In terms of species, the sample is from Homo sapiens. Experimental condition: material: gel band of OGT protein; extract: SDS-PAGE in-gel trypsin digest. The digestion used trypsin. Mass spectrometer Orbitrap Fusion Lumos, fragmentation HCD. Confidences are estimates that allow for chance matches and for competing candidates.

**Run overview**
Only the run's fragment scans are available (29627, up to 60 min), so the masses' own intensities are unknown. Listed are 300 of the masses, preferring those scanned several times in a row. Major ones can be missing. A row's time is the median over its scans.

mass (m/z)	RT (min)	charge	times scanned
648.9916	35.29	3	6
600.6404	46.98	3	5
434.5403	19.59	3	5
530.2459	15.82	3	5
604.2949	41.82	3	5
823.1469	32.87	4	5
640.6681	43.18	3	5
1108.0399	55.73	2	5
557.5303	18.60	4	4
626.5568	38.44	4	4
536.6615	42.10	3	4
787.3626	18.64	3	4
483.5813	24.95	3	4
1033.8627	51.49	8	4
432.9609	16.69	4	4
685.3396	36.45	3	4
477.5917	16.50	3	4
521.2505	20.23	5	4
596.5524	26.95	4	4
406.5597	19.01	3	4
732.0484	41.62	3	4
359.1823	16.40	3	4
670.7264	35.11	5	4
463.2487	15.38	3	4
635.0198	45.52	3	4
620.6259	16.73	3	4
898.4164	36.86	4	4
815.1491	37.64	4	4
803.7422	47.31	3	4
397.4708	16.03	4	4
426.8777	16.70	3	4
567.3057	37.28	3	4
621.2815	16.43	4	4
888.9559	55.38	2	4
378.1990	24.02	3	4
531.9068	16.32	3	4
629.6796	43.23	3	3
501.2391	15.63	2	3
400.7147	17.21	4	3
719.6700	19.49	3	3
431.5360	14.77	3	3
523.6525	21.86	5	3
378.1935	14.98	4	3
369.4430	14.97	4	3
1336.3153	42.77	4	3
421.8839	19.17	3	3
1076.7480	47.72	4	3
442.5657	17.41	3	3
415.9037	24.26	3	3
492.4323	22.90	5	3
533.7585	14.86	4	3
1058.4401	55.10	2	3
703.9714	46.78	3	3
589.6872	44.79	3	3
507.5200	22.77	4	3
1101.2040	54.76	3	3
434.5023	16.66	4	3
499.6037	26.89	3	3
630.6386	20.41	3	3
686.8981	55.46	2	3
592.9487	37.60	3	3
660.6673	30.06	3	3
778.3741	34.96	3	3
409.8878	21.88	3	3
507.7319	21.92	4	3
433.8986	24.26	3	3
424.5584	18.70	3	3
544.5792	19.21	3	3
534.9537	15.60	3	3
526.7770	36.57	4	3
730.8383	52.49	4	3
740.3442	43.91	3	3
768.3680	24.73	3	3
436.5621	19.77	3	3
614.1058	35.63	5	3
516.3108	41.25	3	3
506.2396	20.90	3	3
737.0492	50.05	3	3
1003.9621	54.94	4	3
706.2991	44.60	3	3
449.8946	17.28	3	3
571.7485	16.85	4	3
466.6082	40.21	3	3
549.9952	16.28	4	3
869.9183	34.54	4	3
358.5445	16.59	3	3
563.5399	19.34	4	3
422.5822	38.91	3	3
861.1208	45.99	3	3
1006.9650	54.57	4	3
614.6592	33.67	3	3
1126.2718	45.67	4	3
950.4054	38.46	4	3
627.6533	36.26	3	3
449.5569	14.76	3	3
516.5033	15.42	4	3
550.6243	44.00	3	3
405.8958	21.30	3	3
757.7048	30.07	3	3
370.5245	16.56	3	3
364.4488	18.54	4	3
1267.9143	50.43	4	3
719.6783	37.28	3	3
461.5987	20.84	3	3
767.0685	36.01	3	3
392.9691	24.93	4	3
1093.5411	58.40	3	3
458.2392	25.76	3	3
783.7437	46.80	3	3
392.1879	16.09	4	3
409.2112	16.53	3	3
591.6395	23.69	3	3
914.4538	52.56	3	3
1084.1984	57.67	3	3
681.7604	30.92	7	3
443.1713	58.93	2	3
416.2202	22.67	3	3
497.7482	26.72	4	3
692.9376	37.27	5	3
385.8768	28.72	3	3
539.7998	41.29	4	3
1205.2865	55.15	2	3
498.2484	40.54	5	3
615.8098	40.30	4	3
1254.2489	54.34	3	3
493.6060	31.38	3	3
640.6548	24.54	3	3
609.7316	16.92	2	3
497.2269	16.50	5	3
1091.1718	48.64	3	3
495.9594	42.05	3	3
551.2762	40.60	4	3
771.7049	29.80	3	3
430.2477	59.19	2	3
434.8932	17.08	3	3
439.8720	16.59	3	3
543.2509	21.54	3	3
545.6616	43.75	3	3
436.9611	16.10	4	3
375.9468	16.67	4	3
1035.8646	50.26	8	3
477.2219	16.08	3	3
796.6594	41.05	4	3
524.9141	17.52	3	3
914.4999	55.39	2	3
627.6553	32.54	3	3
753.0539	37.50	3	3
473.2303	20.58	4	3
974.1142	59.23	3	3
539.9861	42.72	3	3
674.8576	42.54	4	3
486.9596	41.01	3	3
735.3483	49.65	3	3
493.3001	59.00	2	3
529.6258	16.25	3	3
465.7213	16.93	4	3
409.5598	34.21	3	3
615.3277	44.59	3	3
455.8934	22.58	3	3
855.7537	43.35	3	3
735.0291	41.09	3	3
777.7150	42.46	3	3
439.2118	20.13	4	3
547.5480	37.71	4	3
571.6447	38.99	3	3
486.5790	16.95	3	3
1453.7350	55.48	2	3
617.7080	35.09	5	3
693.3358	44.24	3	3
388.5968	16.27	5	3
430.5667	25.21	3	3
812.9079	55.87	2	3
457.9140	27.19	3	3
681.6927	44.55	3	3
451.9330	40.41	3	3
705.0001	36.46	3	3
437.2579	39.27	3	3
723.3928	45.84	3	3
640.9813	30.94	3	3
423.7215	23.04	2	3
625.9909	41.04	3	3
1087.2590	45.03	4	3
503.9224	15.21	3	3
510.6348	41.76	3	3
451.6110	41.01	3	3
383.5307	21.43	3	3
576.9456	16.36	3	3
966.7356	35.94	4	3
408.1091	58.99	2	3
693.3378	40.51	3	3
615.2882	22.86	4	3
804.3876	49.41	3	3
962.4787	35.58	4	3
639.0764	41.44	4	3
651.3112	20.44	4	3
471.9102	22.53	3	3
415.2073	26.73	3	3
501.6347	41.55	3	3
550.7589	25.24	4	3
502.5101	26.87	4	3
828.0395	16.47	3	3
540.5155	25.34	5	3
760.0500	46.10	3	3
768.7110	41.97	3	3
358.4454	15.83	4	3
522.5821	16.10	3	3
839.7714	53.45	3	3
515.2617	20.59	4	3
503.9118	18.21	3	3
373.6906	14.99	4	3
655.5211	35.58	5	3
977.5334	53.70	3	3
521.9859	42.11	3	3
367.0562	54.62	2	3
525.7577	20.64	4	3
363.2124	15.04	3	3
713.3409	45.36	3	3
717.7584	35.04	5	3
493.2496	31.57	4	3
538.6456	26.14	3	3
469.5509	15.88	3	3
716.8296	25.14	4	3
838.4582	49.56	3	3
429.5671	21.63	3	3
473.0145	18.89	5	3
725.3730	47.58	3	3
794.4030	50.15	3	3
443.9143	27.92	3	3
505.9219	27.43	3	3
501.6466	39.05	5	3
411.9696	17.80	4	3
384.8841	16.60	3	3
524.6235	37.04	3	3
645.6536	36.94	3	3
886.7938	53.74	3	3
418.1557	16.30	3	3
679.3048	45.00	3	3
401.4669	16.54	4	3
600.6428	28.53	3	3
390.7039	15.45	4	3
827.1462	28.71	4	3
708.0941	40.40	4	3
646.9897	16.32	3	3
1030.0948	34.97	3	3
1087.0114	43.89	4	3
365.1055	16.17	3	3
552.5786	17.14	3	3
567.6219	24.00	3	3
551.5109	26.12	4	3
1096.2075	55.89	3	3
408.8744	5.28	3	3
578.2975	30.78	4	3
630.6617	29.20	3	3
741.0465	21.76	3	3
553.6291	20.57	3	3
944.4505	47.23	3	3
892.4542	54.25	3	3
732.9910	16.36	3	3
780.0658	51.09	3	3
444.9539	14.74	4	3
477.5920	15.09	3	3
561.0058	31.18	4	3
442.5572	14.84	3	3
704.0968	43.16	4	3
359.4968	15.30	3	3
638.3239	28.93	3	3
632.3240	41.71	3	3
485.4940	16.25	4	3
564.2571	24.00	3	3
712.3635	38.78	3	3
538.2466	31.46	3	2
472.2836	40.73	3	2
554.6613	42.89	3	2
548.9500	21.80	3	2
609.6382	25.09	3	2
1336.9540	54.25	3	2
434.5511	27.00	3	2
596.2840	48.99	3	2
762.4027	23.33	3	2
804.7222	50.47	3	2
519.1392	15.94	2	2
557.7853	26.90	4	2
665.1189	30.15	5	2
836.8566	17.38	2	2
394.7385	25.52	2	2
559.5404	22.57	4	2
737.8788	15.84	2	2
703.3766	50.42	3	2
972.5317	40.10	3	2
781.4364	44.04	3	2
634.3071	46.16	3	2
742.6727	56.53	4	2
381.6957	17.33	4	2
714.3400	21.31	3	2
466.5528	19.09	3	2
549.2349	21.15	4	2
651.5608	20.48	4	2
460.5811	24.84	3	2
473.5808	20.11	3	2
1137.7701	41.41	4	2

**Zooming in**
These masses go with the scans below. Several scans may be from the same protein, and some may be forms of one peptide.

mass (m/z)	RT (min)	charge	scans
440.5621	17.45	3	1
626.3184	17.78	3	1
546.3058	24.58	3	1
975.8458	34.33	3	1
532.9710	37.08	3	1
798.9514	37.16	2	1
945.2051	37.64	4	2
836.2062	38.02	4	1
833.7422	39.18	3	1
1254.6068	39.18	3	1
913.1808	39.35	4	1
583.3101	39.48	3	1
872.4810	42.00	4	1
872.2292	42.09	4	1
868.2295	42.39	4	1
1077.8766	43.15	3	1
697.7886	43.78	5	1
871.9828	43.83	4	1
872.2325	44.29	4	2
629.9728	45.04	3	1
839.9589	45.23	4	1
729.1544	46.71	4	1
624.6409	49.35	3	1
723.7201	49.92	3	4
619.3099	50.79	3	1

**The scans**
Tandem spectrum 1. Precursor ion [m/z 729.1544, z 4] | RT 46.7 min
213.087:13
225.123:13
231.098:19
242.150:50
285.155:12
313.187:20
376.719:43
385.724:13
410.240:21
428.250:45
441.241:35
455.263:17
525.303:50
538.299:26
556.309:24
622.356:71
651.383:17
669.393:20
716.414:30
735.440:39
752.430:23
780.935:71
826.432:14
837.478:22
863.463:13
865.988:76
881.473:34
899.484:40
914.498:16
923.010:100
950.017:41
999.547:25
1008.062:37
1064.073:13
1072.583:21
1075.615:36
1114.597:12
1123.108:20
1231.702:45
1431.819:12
Ranking:
- LQAAATLTEVANGIESLGVKPDLPPPPSK - 0.99
Source protein: Host cell factor 1 (HCFC1, P51610)
Peaks accounted for:
213.09	int(PD)
225.12	b2-NH3+
231.10	int(TE)
242.15	b2+
285.16	int(VAN)
313.19	b3+
410.24	y4-H2O+
428.25	y4+
455.26	b5+
525.30	y5+
538.30	b6-H2O+
556.31	b6+
622.36	y6+
651.38	b7-H2O+
669.39	b7+
716.41	y14++
735.44	y7+
752.43	b8-H2O+
780.94	y15++
837.48	y16++
865.99	y17++
881.47	b9-H2O+
899.48	b9+
914.50	y18-NH3++
923.01	y18++
950.02	y19-NH3++
999.55	y20-NH3++
1008.06	y20++
1064.07	y21-NH3++
1072.58	y21++
1075.62	y10+
1114.60	y22-NH3++
1123.11	y22++
1231.70	y12+
1431.82	y14+

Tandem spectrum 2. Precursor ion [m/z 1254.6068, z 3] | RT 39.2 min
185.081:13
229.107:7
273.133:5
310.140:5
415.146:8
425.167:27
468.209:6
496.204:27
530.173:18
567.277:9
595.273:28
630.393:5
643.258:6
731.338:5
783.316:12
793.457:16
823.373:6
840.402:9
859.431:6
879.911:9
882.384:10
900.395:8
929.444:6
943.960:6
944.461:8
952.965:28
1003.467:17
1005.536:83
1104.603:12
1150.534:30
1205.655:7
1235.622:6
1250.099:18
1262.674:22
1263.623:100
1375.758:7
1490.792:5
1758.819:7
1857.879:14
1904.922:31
Ranking:
- GTNVMVTHYFLPPDDAVPSDDDLGTVPDYNQLKK - 0.90
Source protein: Host cell factor 1 (HCFC1, P51610)
Peaks accounted for:
310.14	int(PPD)
415.15	int(PSDD)
425.17	int(PPDD)
496.20	int(PPDDA)
530.17	int(PSDDD)
595.27	int(PPDDAV)
630.39	y5+
643.26	int(PSDDDL)
731.34	int(PDYNQL)
793.46	y6+
823.37	b8-NH3+
840.40	b8+
879.91	b16++
929.44	b17++
943.96	y17-H2O++
944.46	y17-NH3++
952.97	y17++
1003.47	b9+
1005.54	y8+
1104.60	y9+
1150.53	b10+
1205.66	y10+
1235.62	a11+
1250.10	y23++
1262.67	y11+
1263.62	b11+
1375.76	y12+
1490.79	y13+
1758.82	b16+
1857.88	b17+
1904.92	y17+

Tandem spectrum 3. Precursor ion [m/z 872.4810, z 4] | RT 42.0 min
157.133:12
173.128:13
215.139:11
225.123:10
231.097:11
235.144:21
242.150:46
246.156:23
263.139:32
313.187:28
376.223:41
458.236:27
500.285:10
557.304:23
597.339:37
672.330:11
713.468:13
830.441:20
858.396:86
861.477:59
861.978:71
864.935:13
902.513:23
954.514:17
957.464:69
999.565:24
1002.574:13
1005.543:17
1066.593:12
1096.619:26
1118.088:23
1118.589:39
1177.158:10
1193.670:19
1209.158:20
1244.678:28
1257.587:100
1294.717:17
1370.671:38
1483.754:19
Ranking:
- LQAAATLTEVAN(deam)GIESLGVKPDLPPPPSKAPM(ox)KK at M+1 - 0.90
Source protein: Host cell factor 1 (HCFC1, P51610)
Peaks accounted for:
225.12	b2-NH3+
242.15	b2+
313.19	b3+
500.29	y9++
597.34	y11++
902.51	y8+
999.57	y9+
1066.59	y20++
1096.62	y10+
1177.16	y23-CH4SO++
1193.67	y11+
1209.16	y23++
1244.68	y24++
1483.75	b15+

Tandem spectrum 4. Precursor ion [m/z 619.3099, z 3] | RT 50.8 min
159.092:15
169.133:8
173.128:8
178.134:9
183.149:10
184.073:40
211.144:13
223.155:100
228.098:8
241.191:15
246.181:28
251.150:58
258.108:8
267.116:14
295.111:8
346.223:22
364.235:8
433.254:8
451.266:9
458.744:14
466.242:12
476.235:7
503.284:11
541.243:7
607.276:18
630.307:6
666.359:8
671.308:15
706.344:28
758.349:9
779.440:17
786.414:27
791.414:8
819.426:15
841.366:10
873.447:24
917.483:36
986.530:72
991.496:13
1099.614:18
Ranking:
- MYVFGGWVPLVMDDVK - 0.99
Source protein: Host cell factor 1 (HCFC1, P51610)
Peaks accounted for:
159.09	imm(W)
246.18	y2+
267.12	a2+
295.11	b2+
458.74	y8++
476.24	y4+
541.24	b4+
607.28	y5+
671.31	int(PLVMDD)
706.34	y6+
819.43	y7+
841.37	b7+

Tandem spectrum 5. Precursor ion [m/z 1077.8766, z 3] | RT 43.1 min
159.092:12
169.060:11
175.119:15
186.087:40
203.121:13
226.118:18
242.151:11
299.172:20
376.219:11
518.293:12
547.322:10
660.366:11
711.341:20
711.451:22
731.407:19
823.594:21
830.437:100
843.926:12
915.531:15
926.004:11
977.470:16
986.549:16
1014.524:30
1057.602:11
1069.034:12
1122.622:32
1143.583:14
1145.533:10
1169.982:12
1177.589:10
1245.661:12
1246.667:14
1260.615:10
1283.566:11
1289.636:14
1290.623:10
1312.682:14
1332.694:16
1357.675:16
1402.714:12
Ranking:
- MVVPTQSAQGTVIGSSPQMSGMAALAAAAAATQK - 0.90
Source protein: Host cell factor 1 (HCFC1, P51610)
Peaks accounted for:
203.12	a2+
376.22	y3+
518.29	y5+
660.37	y7+
731.41	y8+
915.53	y10+
1057.60	y12+
1245.66	y14+
1246.67	y14+ M+1
1312.68	b13+
1332.69	y15+

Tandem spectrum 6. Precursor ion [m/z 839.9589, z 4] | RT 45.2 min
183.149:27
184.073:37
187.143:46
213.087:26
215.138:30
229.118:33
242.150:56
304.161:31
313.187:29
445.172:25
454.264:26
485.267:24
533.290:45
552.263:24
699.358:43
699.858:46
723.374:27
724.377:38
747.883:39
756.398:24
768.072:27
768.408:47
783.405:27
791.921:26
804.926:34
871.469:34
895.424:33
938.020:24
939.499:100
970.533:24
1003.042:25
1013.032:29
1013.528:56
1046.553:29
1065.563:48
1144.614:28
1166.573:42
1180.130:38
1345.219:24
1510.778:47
Relative to scan 1, the neutral mass is about 443.22 Da heavier. The peaks in common include scan 1's b2+ and b3+. Moved by the same mass, divided by the ion's charge: scan 1's y4+ to 871.47 (y8+ here), y6+ to 1065.56 (y10+ here), y14++ to 938.02 (y18++ here), y18++ to 1144.61 (y22++ here).
Ranking:
- LQAAATLTEVANGIESLGVKPDLPPPPSKAPM(ox)K - 0.60
Source protein: Host cell factor 1 (HCFC1, P51610), if the peptide is right
Peaks accounted for:
242.15	b2+
313.19	b3+
454.26	int(KPDL)
533.29	y10++
756.40	y7-H2O+
871.47	y8+
938.02	y18++
1065.56	y10+
1144.61	y22++
1180.13	y23++

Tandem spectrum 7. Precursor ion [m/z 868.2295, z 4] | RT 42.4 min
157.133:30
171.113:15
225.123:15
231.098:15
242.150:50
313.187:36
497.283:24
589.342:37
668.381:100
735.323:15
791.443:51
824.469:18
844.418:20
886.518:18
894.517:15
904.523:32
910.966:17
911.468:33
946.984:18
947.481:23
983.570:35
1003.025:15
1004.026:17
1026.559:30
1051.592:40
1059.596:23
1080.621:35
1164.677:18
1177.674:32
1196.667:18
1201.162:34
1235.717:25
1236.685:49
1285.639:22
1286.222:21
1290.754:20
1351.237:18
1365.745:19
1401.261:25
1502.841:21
Against scan 1, the neutral mass is about 556.30 Da heavier. The peaks in common include that scan's b2+ and b3+. Moved by the same mass, divided by the ion's charge: that scan's y18++ to 1201.16 (y23++ here), y20++ to 1286.22 (y25++ here), y22++ to 1401.26 (y27++ here).
Ranking:
- LQAAATLTEVAN(deam)GIESLGVKPDLPPPPSKAPMKK - 0.70
Source protein: Host cell factor 1 (HCFC1, P51610), if the peptide is right
Peaks accounted for:
171.11	int(VA)
225.12	b2-NH3+
231.10	int(TE)
242.15	b2+
313.19	b3+
589.34	y11++
886.52	y8+
983.57	y9+
1080.62	y10+
1177.67	y11+
1201.16	y23++
1236.69	y24++
1286.22	y25++
1290.75	y12+
1401.26	y27++
1502.84	y14+

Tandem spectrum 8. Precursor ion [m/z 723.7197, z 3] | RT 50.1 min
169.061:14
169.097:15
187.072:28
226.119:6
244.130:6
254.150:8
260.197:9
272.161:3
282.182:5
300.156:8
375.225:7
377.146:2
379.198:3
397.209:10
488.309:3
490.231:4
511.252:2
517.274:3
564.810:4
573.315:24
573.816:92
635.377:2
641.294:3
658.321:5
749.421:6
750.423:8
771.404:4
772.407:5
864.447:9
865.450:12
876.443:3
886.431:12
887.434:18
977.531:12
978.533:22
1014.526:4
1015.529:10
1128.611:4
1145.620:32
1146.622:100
Ranking:
- IIEYSVYLAIQSSQAGGELK - 0.60
Source protein: Host cell factor 1 (HCFC1, P51610), if the peptide is right
Peaks accounted for:
260.20	y2+
771.40	y8-H2O+
876.44	y9+

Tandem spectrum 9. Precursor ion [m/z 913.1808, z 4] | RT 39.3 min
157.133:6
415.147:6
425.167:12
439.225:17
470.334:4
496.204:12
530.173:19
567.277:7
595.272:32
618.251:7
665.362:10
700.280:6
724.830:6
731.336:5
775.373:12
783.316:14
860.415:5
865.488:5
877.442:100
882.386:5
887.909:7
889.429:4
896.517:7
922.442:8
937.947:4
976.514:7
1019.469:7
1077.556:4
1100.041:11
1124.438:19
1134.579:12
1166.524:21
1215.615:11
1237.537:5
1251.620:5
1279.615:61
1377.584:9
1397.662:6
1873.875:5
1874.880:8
Ranking:
- GTNVM(ox)VTHYFLPPDDAVPSDDDLGTVPDYNQLK - 0.90
Source protein: Host cell factor 1 (HCFC1, P51610)
Peaks accounted for:
415.15	int(PSDD)
425.17	int(PPDD)
439.23	y7++
496.20	int(PPDDA)
530.17	int(PSDDD)
595.27	int(PPDDAV)
618.25	int(PDYNQ)
665.36	y5+
731.34	int(PDYNQL)
860.42	y7-NH3+
877.44	y7+
887.91	b16++
976.51	y8+
1019.47	b9+
1077.56	y9+
1134.58	y10+
1166.52	b10+
1215.62	b11-CH4SO+
1251.62	a11+
1279.62	b11+
1397.66	y25++
1873.88	b17+
1874.88	b17+ M+1

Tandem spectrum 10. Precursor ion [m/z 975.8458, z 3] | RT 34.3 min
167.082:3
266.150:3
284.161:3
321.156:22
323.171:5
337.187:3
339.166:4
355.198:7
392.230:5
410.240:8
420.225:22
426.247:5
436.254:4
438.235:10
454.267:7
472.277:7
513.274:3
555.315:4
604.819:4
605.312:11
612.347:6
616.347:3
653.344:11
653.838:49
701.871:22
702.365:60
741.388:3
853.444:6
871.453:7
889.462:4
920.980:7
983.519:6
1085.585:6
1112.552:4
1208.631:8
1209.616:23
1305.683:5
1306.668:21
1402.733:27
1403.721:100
Ranking:
- AVTTVTQSTPVPGPSVPPPEELQ(deam)VSPGPR - 0.90
Source protein: Host cell factor 1 (HCFC1, P51610)
Peaks accounted for:
266.15	int(PSV-H2O)
284.16	int(PSV)
339.17	int(PGPS)
355.20	b4-H2O+
426.25	y4+
438.24	int(PGPSV)
454.27	b5-H2O+
472.28	b5+
513.27	y5+
555.32	b6-H2O+
605.31	y11++
612.35	y6+
653.84	y12++
702.37	y13++
741.39	y7+
871.45	b9-H2O+
889.46	b9+
920.98	y18++
983.52	y9+
1085.59	b11+
1112.55	y10+
1209.62	y11+
1306.67	y12+
1403.72	y13+

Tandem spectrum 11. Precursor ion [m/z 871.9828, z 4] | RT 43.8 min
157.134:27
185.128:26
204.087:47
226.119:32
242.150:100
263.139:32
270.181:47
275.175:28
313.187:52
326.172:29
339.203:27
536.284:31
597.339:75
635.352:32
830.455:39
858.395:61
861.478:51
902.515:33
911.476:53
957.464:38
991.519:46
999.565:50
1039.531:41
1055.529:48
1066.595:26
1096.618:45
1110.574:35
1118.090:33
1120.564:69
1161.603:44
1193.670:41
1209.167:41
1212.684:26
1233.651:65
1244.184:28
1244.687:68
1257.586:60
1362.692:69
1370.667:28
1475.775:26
Against scan 1, the neutral mass is about 571.31 Da heavier. The peaks in common include that scan's b2+ and b3+. Shifted by that mass, divided by the ion's charge: scan 1's y4+ to 999.57 (y9+ here), y5+ to 1096.62 (y10+ here), y6+ to 1193.67 (y11+ here), y15++ to 1066.60 (y20++ here).
Ranking:
- LQAAATLTEVANGIESLGVKPDLPPPPSKAPM(ox)KK - 0.60
Source protein: Host cell factor 1 (HCFC1, P51610), if the peptide is right
Peaks accounted for:
242.15	b2+
270.18	int(LGV)
313.19	b3+
326.17	int(PDL)
597.34	y11++
902.52	y8+
999.57	y9+
1066.60	y20++
1096.62	y10+
1193.67	y11+
1244.18	y24++
1244.69	y24++ M+1

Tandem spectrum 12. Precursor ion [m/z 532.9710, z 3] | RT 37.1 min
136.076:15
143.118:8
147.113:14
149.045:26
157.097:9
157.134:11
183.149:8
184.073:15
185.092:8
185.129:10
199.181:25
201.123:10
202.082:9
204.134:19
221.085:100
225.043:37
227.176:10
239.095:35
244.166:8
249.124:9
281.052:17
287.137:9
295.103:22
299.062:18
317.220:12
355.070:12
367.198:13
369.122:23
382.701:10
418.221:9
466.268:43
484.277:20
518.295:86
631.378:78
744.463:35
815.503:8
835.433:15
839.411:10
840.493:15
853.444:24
Ranking:
- SPISVPGGSALISNLGK - 0.99
Source protein: Host cell factor 1 (HCFC1, P51610)
Peaks accounted for:
147.11	y1+
157.10	a2+
157.13	int(AL-CO)
184.07	int(SN-H2O)
185.09	b2+
185.13	int(AL)
199.18	int(LI-CO)
201.12	int(IS)
202.08	int(SN)
204.13	y2+
227.18	int(LI)
317.22	y3+
367.20	b4-H2O+
466.27	b5-H2O+
484.28	b5+
518.30	y5+
631.38	y6+
744.46	y7+
815.50	y8+
835.43	b10-H2O+
853.44	b10+

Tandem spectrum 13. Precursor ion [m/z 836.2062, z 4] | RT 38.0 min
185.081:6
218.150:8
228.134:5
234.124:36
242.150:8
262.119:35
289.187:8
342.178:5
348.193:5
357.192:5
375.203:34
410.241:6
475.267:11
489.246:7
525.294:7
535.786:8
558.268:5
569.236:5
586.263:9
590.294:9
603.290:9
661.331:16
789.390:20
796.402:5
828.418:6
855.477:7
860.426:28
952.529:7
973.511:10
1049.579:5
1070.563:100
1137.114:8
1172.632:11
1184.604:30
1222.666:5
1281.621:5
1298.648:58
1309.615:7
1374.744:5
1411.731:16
Ranking:
- LQAAATLTEVAN(deam)GIESLGVKPDLPPPPSKAPMK - 0.85
Source protein: Host cell factor 1 (HCFC1, P51610)
Peaks accounted for:
242.15	b2+
342.18	int(QAAA)
375.20	y3+
410.24	int(PPSK)
525.29	y10++
855.48	y8+
952.53	y9+
1049.58	y10+
1137.11	y22++
1172.63	y23++
1374.74	y13+

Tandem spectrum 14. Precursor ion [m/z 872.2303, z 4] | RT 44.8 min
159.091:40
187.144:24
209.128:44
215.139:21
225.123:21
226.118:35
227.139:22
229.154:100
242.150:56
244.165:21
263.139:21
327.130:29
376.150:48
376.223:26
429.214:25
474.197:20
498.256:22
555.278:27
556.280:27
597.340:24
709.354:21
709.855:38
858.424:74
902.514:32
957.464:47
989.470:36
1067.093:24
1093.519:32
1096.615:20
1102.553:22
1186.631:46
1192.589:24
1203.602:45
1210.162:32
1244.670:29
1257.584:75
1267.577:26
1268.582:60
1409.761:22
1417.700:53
Ranking:
- LQAAATLTEVAN(deam)GIESLGVKPDLPPPPSKAPM(ox)KK - 0.35
Source protein: Host cell factor 1 (HCFC1, P51610), if the peptide is right
Peaks accounted for:
225.12	b2-NH3+
242.15	b2+
597.34	y11++
902.51	y8+
1096.62	y10+
1186.63	b24-H2O++
1244.67	y24++

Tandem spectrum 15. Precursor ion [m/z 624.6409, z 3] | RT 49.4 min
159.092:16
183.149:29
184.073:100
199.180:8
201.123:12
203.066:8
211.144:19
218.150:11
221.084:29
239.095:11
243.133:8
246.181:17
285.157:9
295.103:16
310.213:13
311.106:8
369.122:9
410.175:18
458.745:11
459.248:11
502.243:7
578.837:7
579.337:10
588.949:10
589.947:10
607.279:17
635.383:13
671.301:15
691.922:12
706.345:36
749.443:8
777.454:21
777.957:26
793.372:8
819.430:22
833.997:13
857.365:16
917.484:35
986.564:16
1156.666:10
Against scan 4, this peptide measures about 15.99 Da heavier. Shared peaks include scan 4's y2+, y5+, y6+, y7+ and y8++. Shifted by that mass: that scan's b2+ to 311.11, b7+ to 857.37.
Ranking:
- M(ox)YVFGGWVPLVMDDVK - 0.99
Source protein: Host cell factor 1 (HCFC1, P51610)
Peaks accounted for:
159.09	imm(W)
246.18	y2+
310.21	int(VPL)
311.11	b2+
410.18	b3+
458.75	y8++
459.25	y8++ M+1
607.28	y5+
706.35	y6+
793.37	b7-CH4SO+
819.43	y7+
857.37	b7+

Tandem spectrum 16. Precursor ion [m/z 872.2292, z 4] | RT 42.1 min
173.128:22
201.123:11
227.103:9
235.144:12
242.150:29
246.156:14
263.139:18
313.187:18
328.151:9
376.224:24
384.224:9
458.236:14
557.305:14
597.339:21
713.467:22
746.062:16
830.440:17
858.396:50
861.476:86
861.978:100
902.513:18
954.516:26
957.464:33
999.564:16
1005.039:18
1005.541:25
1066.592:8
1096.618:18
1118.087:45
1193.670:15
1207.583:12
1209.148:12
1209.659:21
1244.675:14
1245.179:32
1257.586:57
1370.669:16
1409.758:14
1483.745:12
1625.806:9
Against scan 13, the neutral mass is about 144.09 Da heavier. Recurring here: scan 13's b2+. Shifted by that mass, divided by the ion's charge: scan 13's y8+ to 999.56 (y9+ here), y9+ to 1096.62 (y10+ here), y10+ to 1193.67 (y11+ here), y10++ to 597.34 (y11++ here), y22++ to 1209.15 (y23++ here).
Ranking:
- LQAAATLTEVAN(deam)GIESLGVKPDLPPPPSKAPM(ox)KK - 0.85
Source protein: Host cell factor 1 (HCFC1, P51610)
Peaks accounted for:
242.15	b2+
313.19	b3+
384.22	b4+
597.34	y11++
902.51	y8+
999.56	y9+
1066.59	y20++
1096.62	y10+
1193.67	y11+
1209.15	y23++
1209.66	y23++ M+1
1244.68	y24++
1245.18	y24++ M+1

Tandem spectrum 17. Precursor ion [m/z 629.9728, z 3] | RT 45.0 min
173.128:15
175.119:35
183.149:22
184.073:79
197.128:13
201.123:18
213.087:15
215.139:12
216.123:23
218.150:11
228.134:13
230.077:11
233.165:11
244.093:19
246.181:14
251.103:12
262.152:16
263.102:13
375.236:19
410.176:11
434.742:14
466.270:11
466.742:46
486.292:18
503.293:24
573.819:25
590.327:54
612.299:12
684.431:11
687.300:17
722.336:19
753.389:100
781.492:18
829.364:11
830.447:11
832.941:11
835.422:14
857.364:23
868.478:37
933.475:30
Relative to scan 15, this peptide measures about 16.00 Da heavier. Shared peaks include scan 15's b3+, b7+ and y2+. Shifted by that mass, divided by the ion's charge: scan 15's y6+ to 722.34, y7+ to 835.42, y8++ to 466.74.
Ranking:
- M(ox)YVFGGWVPLVM(ox)DDVK - 0.90
Source protein: Host cell factor 1 (HCFC1, P51610)
Peaks accounted for:
246.18	y2+
410.18	b3+
434.74	y8-CH4SO++
466.74	y8++
722.34	y6+
829.36	a7+
835.42	y7+
857.36	b7+
868.48	y8-CH4SO+

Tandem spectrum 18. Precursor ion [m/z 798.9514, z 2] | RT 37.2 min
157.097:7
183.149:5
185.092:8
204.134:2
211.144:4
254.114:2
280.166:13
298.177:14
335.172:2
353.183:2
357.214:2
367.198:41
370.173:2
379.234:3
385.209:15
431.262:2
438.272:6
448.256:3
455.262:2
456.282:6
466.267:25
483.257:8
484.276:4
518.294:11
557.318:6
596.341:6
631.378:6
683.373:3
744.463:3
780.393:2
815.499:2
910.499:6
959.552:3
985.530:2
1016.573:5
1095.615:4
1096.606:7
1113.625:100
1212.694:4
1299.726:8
Same neutral mass as scan 12, in a different charge state and at about the same time. Shared peaks include that scan's b2+, b5+, y2+, y5+, y6+, y7+ and y8+.
Ranking:
- SPISVPGGSALISNLGK - 0.99
Source protein: Host cell factor 1 (HCFC1, P51610)
Peaks accounted for:
157.10	a2+
183.15	int(PI-CO)
185.09	b2+
204.13	y2+
211.14	int(PI)
280.17	b3-H2O+
298.18	b3+
357.21	a4+
367.20	b4-H2O+
370.17	int(PGGSA)
385.21	b4+
431.26	y4+
456.28	a5+
466.27	b5-H2O+
483.26	int(PGGSAL)
484.28	b5+
518.29	y5+
557.32	y12++
631.38	y6+
744.46	y7+
815.50	y8+
959.55	y10+
1016.57	y11+
1095.62	y12-H2O+
1096.61	y12-NH3+
1113.63	y12+
1212.69	y13+
1299.73	y14+

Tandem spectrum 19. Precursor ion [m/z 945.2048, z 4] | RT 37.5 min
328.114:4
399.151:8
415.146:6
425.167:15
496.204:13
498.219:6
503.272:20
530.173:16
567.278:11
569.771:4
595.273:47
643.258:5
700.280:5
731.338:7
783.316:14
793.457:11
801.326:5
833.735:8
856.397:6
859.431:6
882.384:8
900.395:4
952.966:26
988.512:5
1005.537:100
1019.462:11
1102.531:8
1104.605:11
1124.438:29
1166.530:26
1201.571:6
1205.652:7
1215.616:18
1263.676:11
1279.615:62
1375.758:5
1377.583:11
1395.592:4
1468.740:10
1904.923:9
Compared with scan 2, the neutral mass is about 15.99 Da heavier. Shared peaks include that scan's y6+, y8+, y9+, y10+, y12+, y17+ and y17++. Shifted by that mass: that scan's b8+ to 856.40, b9+ to 1019.46, b10+ to 1166.53, b11+ to 1279.62.
Ranking:
- GTNVM(ox)VTHYFLPPDDAVPSDDDLGTVPDYNQLKK - 0.90
Source protein: Host cell factor 1 (HCFC1, P51610)
Peaks accounted for:
328.11	int(PDD)
399.15	int(PDDA)
415.15	int(PSDD)
425.17	int(PPDD)
496.20	int(PPDDA)
498.22	int(PDDAV)
503.27	y8++
530.17	int(PSDDD)
595.27	int(PPDDAV)
643.26	int(PSDDDL)
731.34	int(PDYNQL)
793.46	y6+
833.74	y23+++
856.40	b8+
952.97	y17++
988.51	y8-NH3+
1005.54	y8+
1019.46	b9+
1102.53	b10-CH4SO+
1104.61	y9+
1166.53	b10+
1201.57	y22++
1205.65	y10+
1215.62	b11-CH4SO+
1279.62	b11+
1375.76	y12+
1904.92	y17+

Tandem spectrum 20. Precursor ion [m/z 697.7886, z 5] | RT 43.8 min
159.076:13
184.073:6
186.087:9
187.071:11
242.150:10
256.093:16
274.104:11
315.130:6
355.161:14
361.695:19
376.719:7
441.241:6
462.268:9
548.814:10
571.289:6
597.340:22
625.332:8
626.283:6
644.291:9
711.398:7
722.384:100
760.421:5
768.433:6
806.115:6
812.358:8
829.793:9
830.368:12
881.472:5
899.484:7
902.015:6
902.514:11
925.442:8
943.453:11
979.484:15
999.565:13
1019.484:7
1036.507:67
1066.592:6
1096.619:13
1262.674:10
Relative to scan 16, the neutral mass is about 0.98 Da lighter. The peaks in common include scan 16's b2+, y8+, y9+, y10+, y11++ and y20++.
Ranking:
- LQAAATLTEVANGIESLGVKPDLPPPPSKAPM(ox)KK - 0.90
Source protein: Host cell factor 1 (HCFC1, P51610)
Peaks accounted for:
242.15	b2+
548.81	y10++
597.34	y11++
711.40	y13++
806.12	y23+++
829.79	y24+++
881.47	b9-H2O+
899.48	b9+
902.02	y17++
902.51	y8+
999.57	y9+
1066.59	y20++
1096.62	y10+
Apparently also in the isolation window: DASVAEAWLLGQEPYLSSR (3+, m/z 698.02): b2+ 187.07, b3+ 274.10, y4+ 462.27, y5+ 625.33, b7+ 644.29, y6+ 722.38, b8+ 830.37, b9+ 943.45, y8+ 979.48, y9+ 1036.51, y11+ 1262.67

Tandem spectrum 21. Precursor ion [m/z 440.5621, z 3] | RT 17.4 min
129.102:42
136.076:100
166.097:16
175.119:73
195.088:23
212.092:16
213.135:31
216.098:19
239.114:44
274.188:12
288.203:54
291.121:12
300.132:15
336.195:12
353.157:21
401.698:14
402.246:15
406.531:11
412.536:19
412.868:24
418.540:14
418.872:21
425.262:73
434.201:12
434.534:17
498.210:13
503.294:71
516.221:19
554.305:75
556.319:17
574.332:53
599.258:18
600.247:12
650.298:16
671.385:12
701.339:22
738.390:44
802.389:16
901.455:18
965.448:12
Ranking:
- NEKGYGPATQVR - 0.99
Source protein: Host cell factor 1 (HCFC1, P51610) (or a close relative)
Peaks accounted for:
136.08	imm(Y)
175.12	y1+
216.10	a2+
274.19	y2+
336.20	y6++
402.25	y3+
503.29	y4+
556.32	y5-H2O+
574.33	y5+
671.39	y6+
Apparently also in the isolation window: HTNYTM(ox)EHIR (3+, m/z 439.87): b2+ 239.11, y2+ 288.20, b3+ 353.16, y3+ 425.26, b4+ 516.22, y4+ 554.31, y5+ 701.34, y6+ 802.39, y7+ 965.45

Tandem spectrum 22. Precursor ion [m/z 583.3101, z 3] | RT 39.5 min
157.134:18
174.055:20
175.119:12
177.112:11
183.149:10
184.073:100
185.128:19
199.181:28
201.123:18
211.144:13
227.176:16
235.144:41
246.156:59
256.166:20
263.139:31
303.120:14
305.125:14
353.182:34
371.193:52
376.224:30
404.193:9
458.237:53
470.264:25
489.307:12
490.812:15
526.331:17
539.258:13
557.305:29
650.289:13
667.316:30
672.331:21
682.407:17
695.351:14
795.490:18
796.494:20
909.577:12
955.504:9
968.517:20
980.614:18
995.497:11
Ranking:
- TVVHGLVDFIQNYSR - 0.90
Source protein: Roquin-2 (RC3H2, Q9HBD1)
Peaks accounted for:
175.12	y1+
201.12	b2+
539.26	y4+
650.29	y5-NH3+
667.32	y5+
968.52	b9+

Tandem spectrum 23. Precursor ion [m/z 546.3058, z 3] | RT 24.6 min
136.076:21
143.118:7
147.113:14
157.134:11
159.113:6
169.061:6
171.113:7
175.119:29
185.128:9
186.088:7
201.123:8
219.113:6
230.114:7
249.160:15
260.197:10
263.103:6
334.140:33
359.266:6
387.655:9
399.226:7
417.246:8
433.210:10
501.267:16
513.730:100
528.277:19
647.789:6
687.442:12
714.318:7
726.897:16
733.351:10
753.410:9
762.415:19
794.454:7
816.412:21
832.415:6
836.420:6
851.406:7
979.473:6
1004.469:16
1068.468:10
Ranking:
- IATGHGQQ(deam)GVTQVVLK - 0.45
- IATGHGQ(deam)QGVTQVVLK - 0.40
Positional isomers that this scan does not fully resolve.
Source protein: Host cell factor 1 (HCFC1, P51610)
Peaks accounted for, assuming the first:
147.11	y1+
157.13	a2+
185.13	b2+
230.11	int(ATG)
260.20	y2+
359.27	y3+
687.44	y6+
726.90	y14++
753.41	y15-H2O++
762.42	y15++
851.41	b9+

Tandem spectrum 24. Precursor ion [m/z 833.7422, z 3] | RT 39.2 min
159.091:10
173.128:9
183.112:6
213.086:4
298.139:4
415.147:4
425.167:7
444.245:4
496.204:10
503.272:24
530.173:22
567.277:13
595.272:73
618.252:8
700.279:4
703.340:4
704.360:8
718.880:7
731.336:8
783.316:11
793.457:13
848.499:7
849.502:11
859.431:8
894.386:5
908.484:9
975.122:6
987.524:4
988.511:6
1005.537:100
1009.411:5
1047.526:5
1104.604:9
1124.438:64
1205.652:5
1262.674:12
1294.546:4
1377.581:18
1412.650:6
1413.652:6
Relative to scan 2, the neutral mass is about 1262.59 Da lighter. Recurring here: scan 2's y6+, y8+, y9+, y10+ and y11+. Shifted by that mass: that scan's b17+ to 595.27 (b6+ here).
Ranking:
- PPDDAVPSDDDLGTVPDYNQLKK - 0.90
Source protein: Host cell factor 1 (HCFC1, P51610)
Peaks accounted for:
213.09	int(PD)
415.15	int(PSDD)
425.17	b4+
496.20	b5+
503.27	y8++
530.17	int(PSDDD)
567.28	a6+
595.27	b6+
618.25	int(PDYNQ)
731.34	int(PDYNQL)
793.46	y6+
894.39	b9+
908.48	y7+
987.52	y8-H2O+
988.51	y8-NH3+
1005.54	y8+
1009.41	b10+
1104.60	y9+
1124.44	b11+
1205.65	y10+
1262.67	y11+
1294.55	b13+
1377.58	b14-H2O+

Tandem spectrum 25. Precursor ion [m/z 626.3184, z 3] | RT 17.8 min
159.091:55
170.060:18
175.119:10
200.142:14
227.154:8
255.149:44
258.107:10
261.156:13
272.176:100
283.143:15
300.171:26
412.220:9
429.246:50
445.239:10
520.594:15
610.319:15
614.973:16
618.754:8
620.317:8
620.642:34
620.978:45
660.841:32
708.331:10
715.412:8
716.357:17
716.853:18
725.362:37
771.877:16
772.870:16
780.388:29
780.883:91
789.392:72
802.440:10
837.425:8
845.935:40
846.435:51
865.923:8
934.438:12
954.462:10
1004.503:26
Ranking:
- WLQETSKDSSGTKPANK - 0.99
Source protein: Host cell factor 1 (HCFC1, P51610)
Peaks accounted for:
159.09	imm(W)
258.11	int(QE)
261.16	y2+
272.18	a2+
300.17	b2+
412.22	y4-NH3+
429.25	y4+
445.24	y9++
610.32	y12++
620.32	prec-H2O+++
620.64	prec-NH3+++
620.98	prec-NH3+++ M+1
660.84	y13++
715.41	y7+
716.36	y14-H2O++
716.85	y14-NH3++
725.36	y14++
780.39	y15-H2O++
780.88	y15-NH3++
789.39	y15++
802.44	y8+
837.43	y16-NH3++
845.94	y16++
846.44	y16++ M+1
865.92	b16++
1004.50	y10+

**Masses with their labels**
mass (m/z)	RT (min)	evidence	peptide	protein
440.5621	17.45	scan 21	NEKGYGPATQVR	HCFC1 (or a close relative)
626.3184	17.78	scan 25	WLQETSKDSSGTKPANK	HCFC1
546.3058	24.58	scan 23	IATGHGQQ(deam)GVTQVVLK (site uncertain)	HCFC1
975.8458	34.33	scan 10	AVTTVTQSTPVPGPSVPPPEELQ(deam)VSPGPR	HCFC1
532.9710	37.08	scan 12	SPISVPGGSALISNLGK	HCFC1
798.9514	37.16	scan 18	SPISVPGGSALISNLGK	HCFC1
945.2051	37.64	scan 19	GTNVM(ox)VTHYFLPPDDAVPSDDDLGTVPDYNQLKK	HCFC1
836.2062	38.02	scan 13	LQAAATLTEVAN(deam)GIESLGVKPDLPPPPSKAPMK	HCFC1
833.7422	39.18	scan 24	PPDDAVPSDDDLGTVPDYNQLKK	HCFC1
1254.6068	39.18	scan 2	GTNVMVTHYFLPPDDAVPSDDDLGTVPDYNQLKK	HCFC1
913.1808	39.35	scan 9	GTNVM(ox)VTHYFLPPDDAVPSDDDLGTVPDYNQLK	HCFC1
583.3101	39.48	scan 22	TVVHGLVDFIQNYSR	RC3H2
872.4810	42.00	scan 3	LQAAATLTEVAN(deam)GIESLGVKPDLPPPPSKAPM(ox)KK at M+1	HCFC1
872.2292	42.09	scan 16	LQAAATLTEVAN(deam)GIESLGVKPDLPPPPSKAPM(ox)KK	HCFC1
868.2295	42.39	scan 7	LQAAATLTEVAN(deam)GIESLGVKPDLPPPPSKAPMKK (uncertain)	HCFC1, if the peptide is right
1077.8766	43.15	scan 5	MVVPTQSAQGTVIGSSPQMSGMAALAAAAAATQK	HCFC1
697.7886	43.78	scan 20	LQAAATLTEVANGIESLGVKPDLPPPPSKAPM(ox)KK	HCFC1
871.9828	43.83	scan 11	LQAAATLTEVANGIESLGVKPDLPPPPSKAPM(ox)KK (uncertain)	HCFC1, if the peptide is right
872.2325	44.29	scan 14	LQAAATLTEVAN(deam)GIESLGVKPDLPPPPSKAPM(ox)KK (only a guess)	HCFC1, if the peptide is right
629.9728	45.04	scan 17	M(ox)YVFGGWVPLVM(ox)DDVK	HCFC1
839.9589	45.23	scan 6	LQAAATLTEVANGIESLGVKPDLPPPPSKAPM(ox)K (uncertain)	HCFC1, if the peptide is right
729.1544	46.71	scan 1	LQAAATLTEVANGIESLGVKPDLPPPPSK	HCFC1
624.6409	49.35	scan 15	M(ox)YVFGGWVPLVMDDVK	HCFC1
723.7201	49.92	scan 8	IIEYSVYLAIQSSQAGGELK (uncertain)	HCFC1, if the peptide is right
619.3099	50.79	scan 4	MYVFGGWVPLVMDDVK	HCFC1

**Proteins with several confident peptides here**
- Scans 1, 2, 3, 4, 5, 9, 10, 12, 13, 15, 16, 17, 18, 19, 20, 21, 23, 24 and 25: 13 peptides of Host cell factor 1 (HCFC1, P51610). These scans cover residues 267-282, 525-558, 666-682, 821-836, 1483-1511, 1775-1808, 1820-1853 and 1987-2015 of its 2035 residues. 1 of the peptides could also come from a close relative. Scans 6, 7, 8, 11 and 14 may belong here too.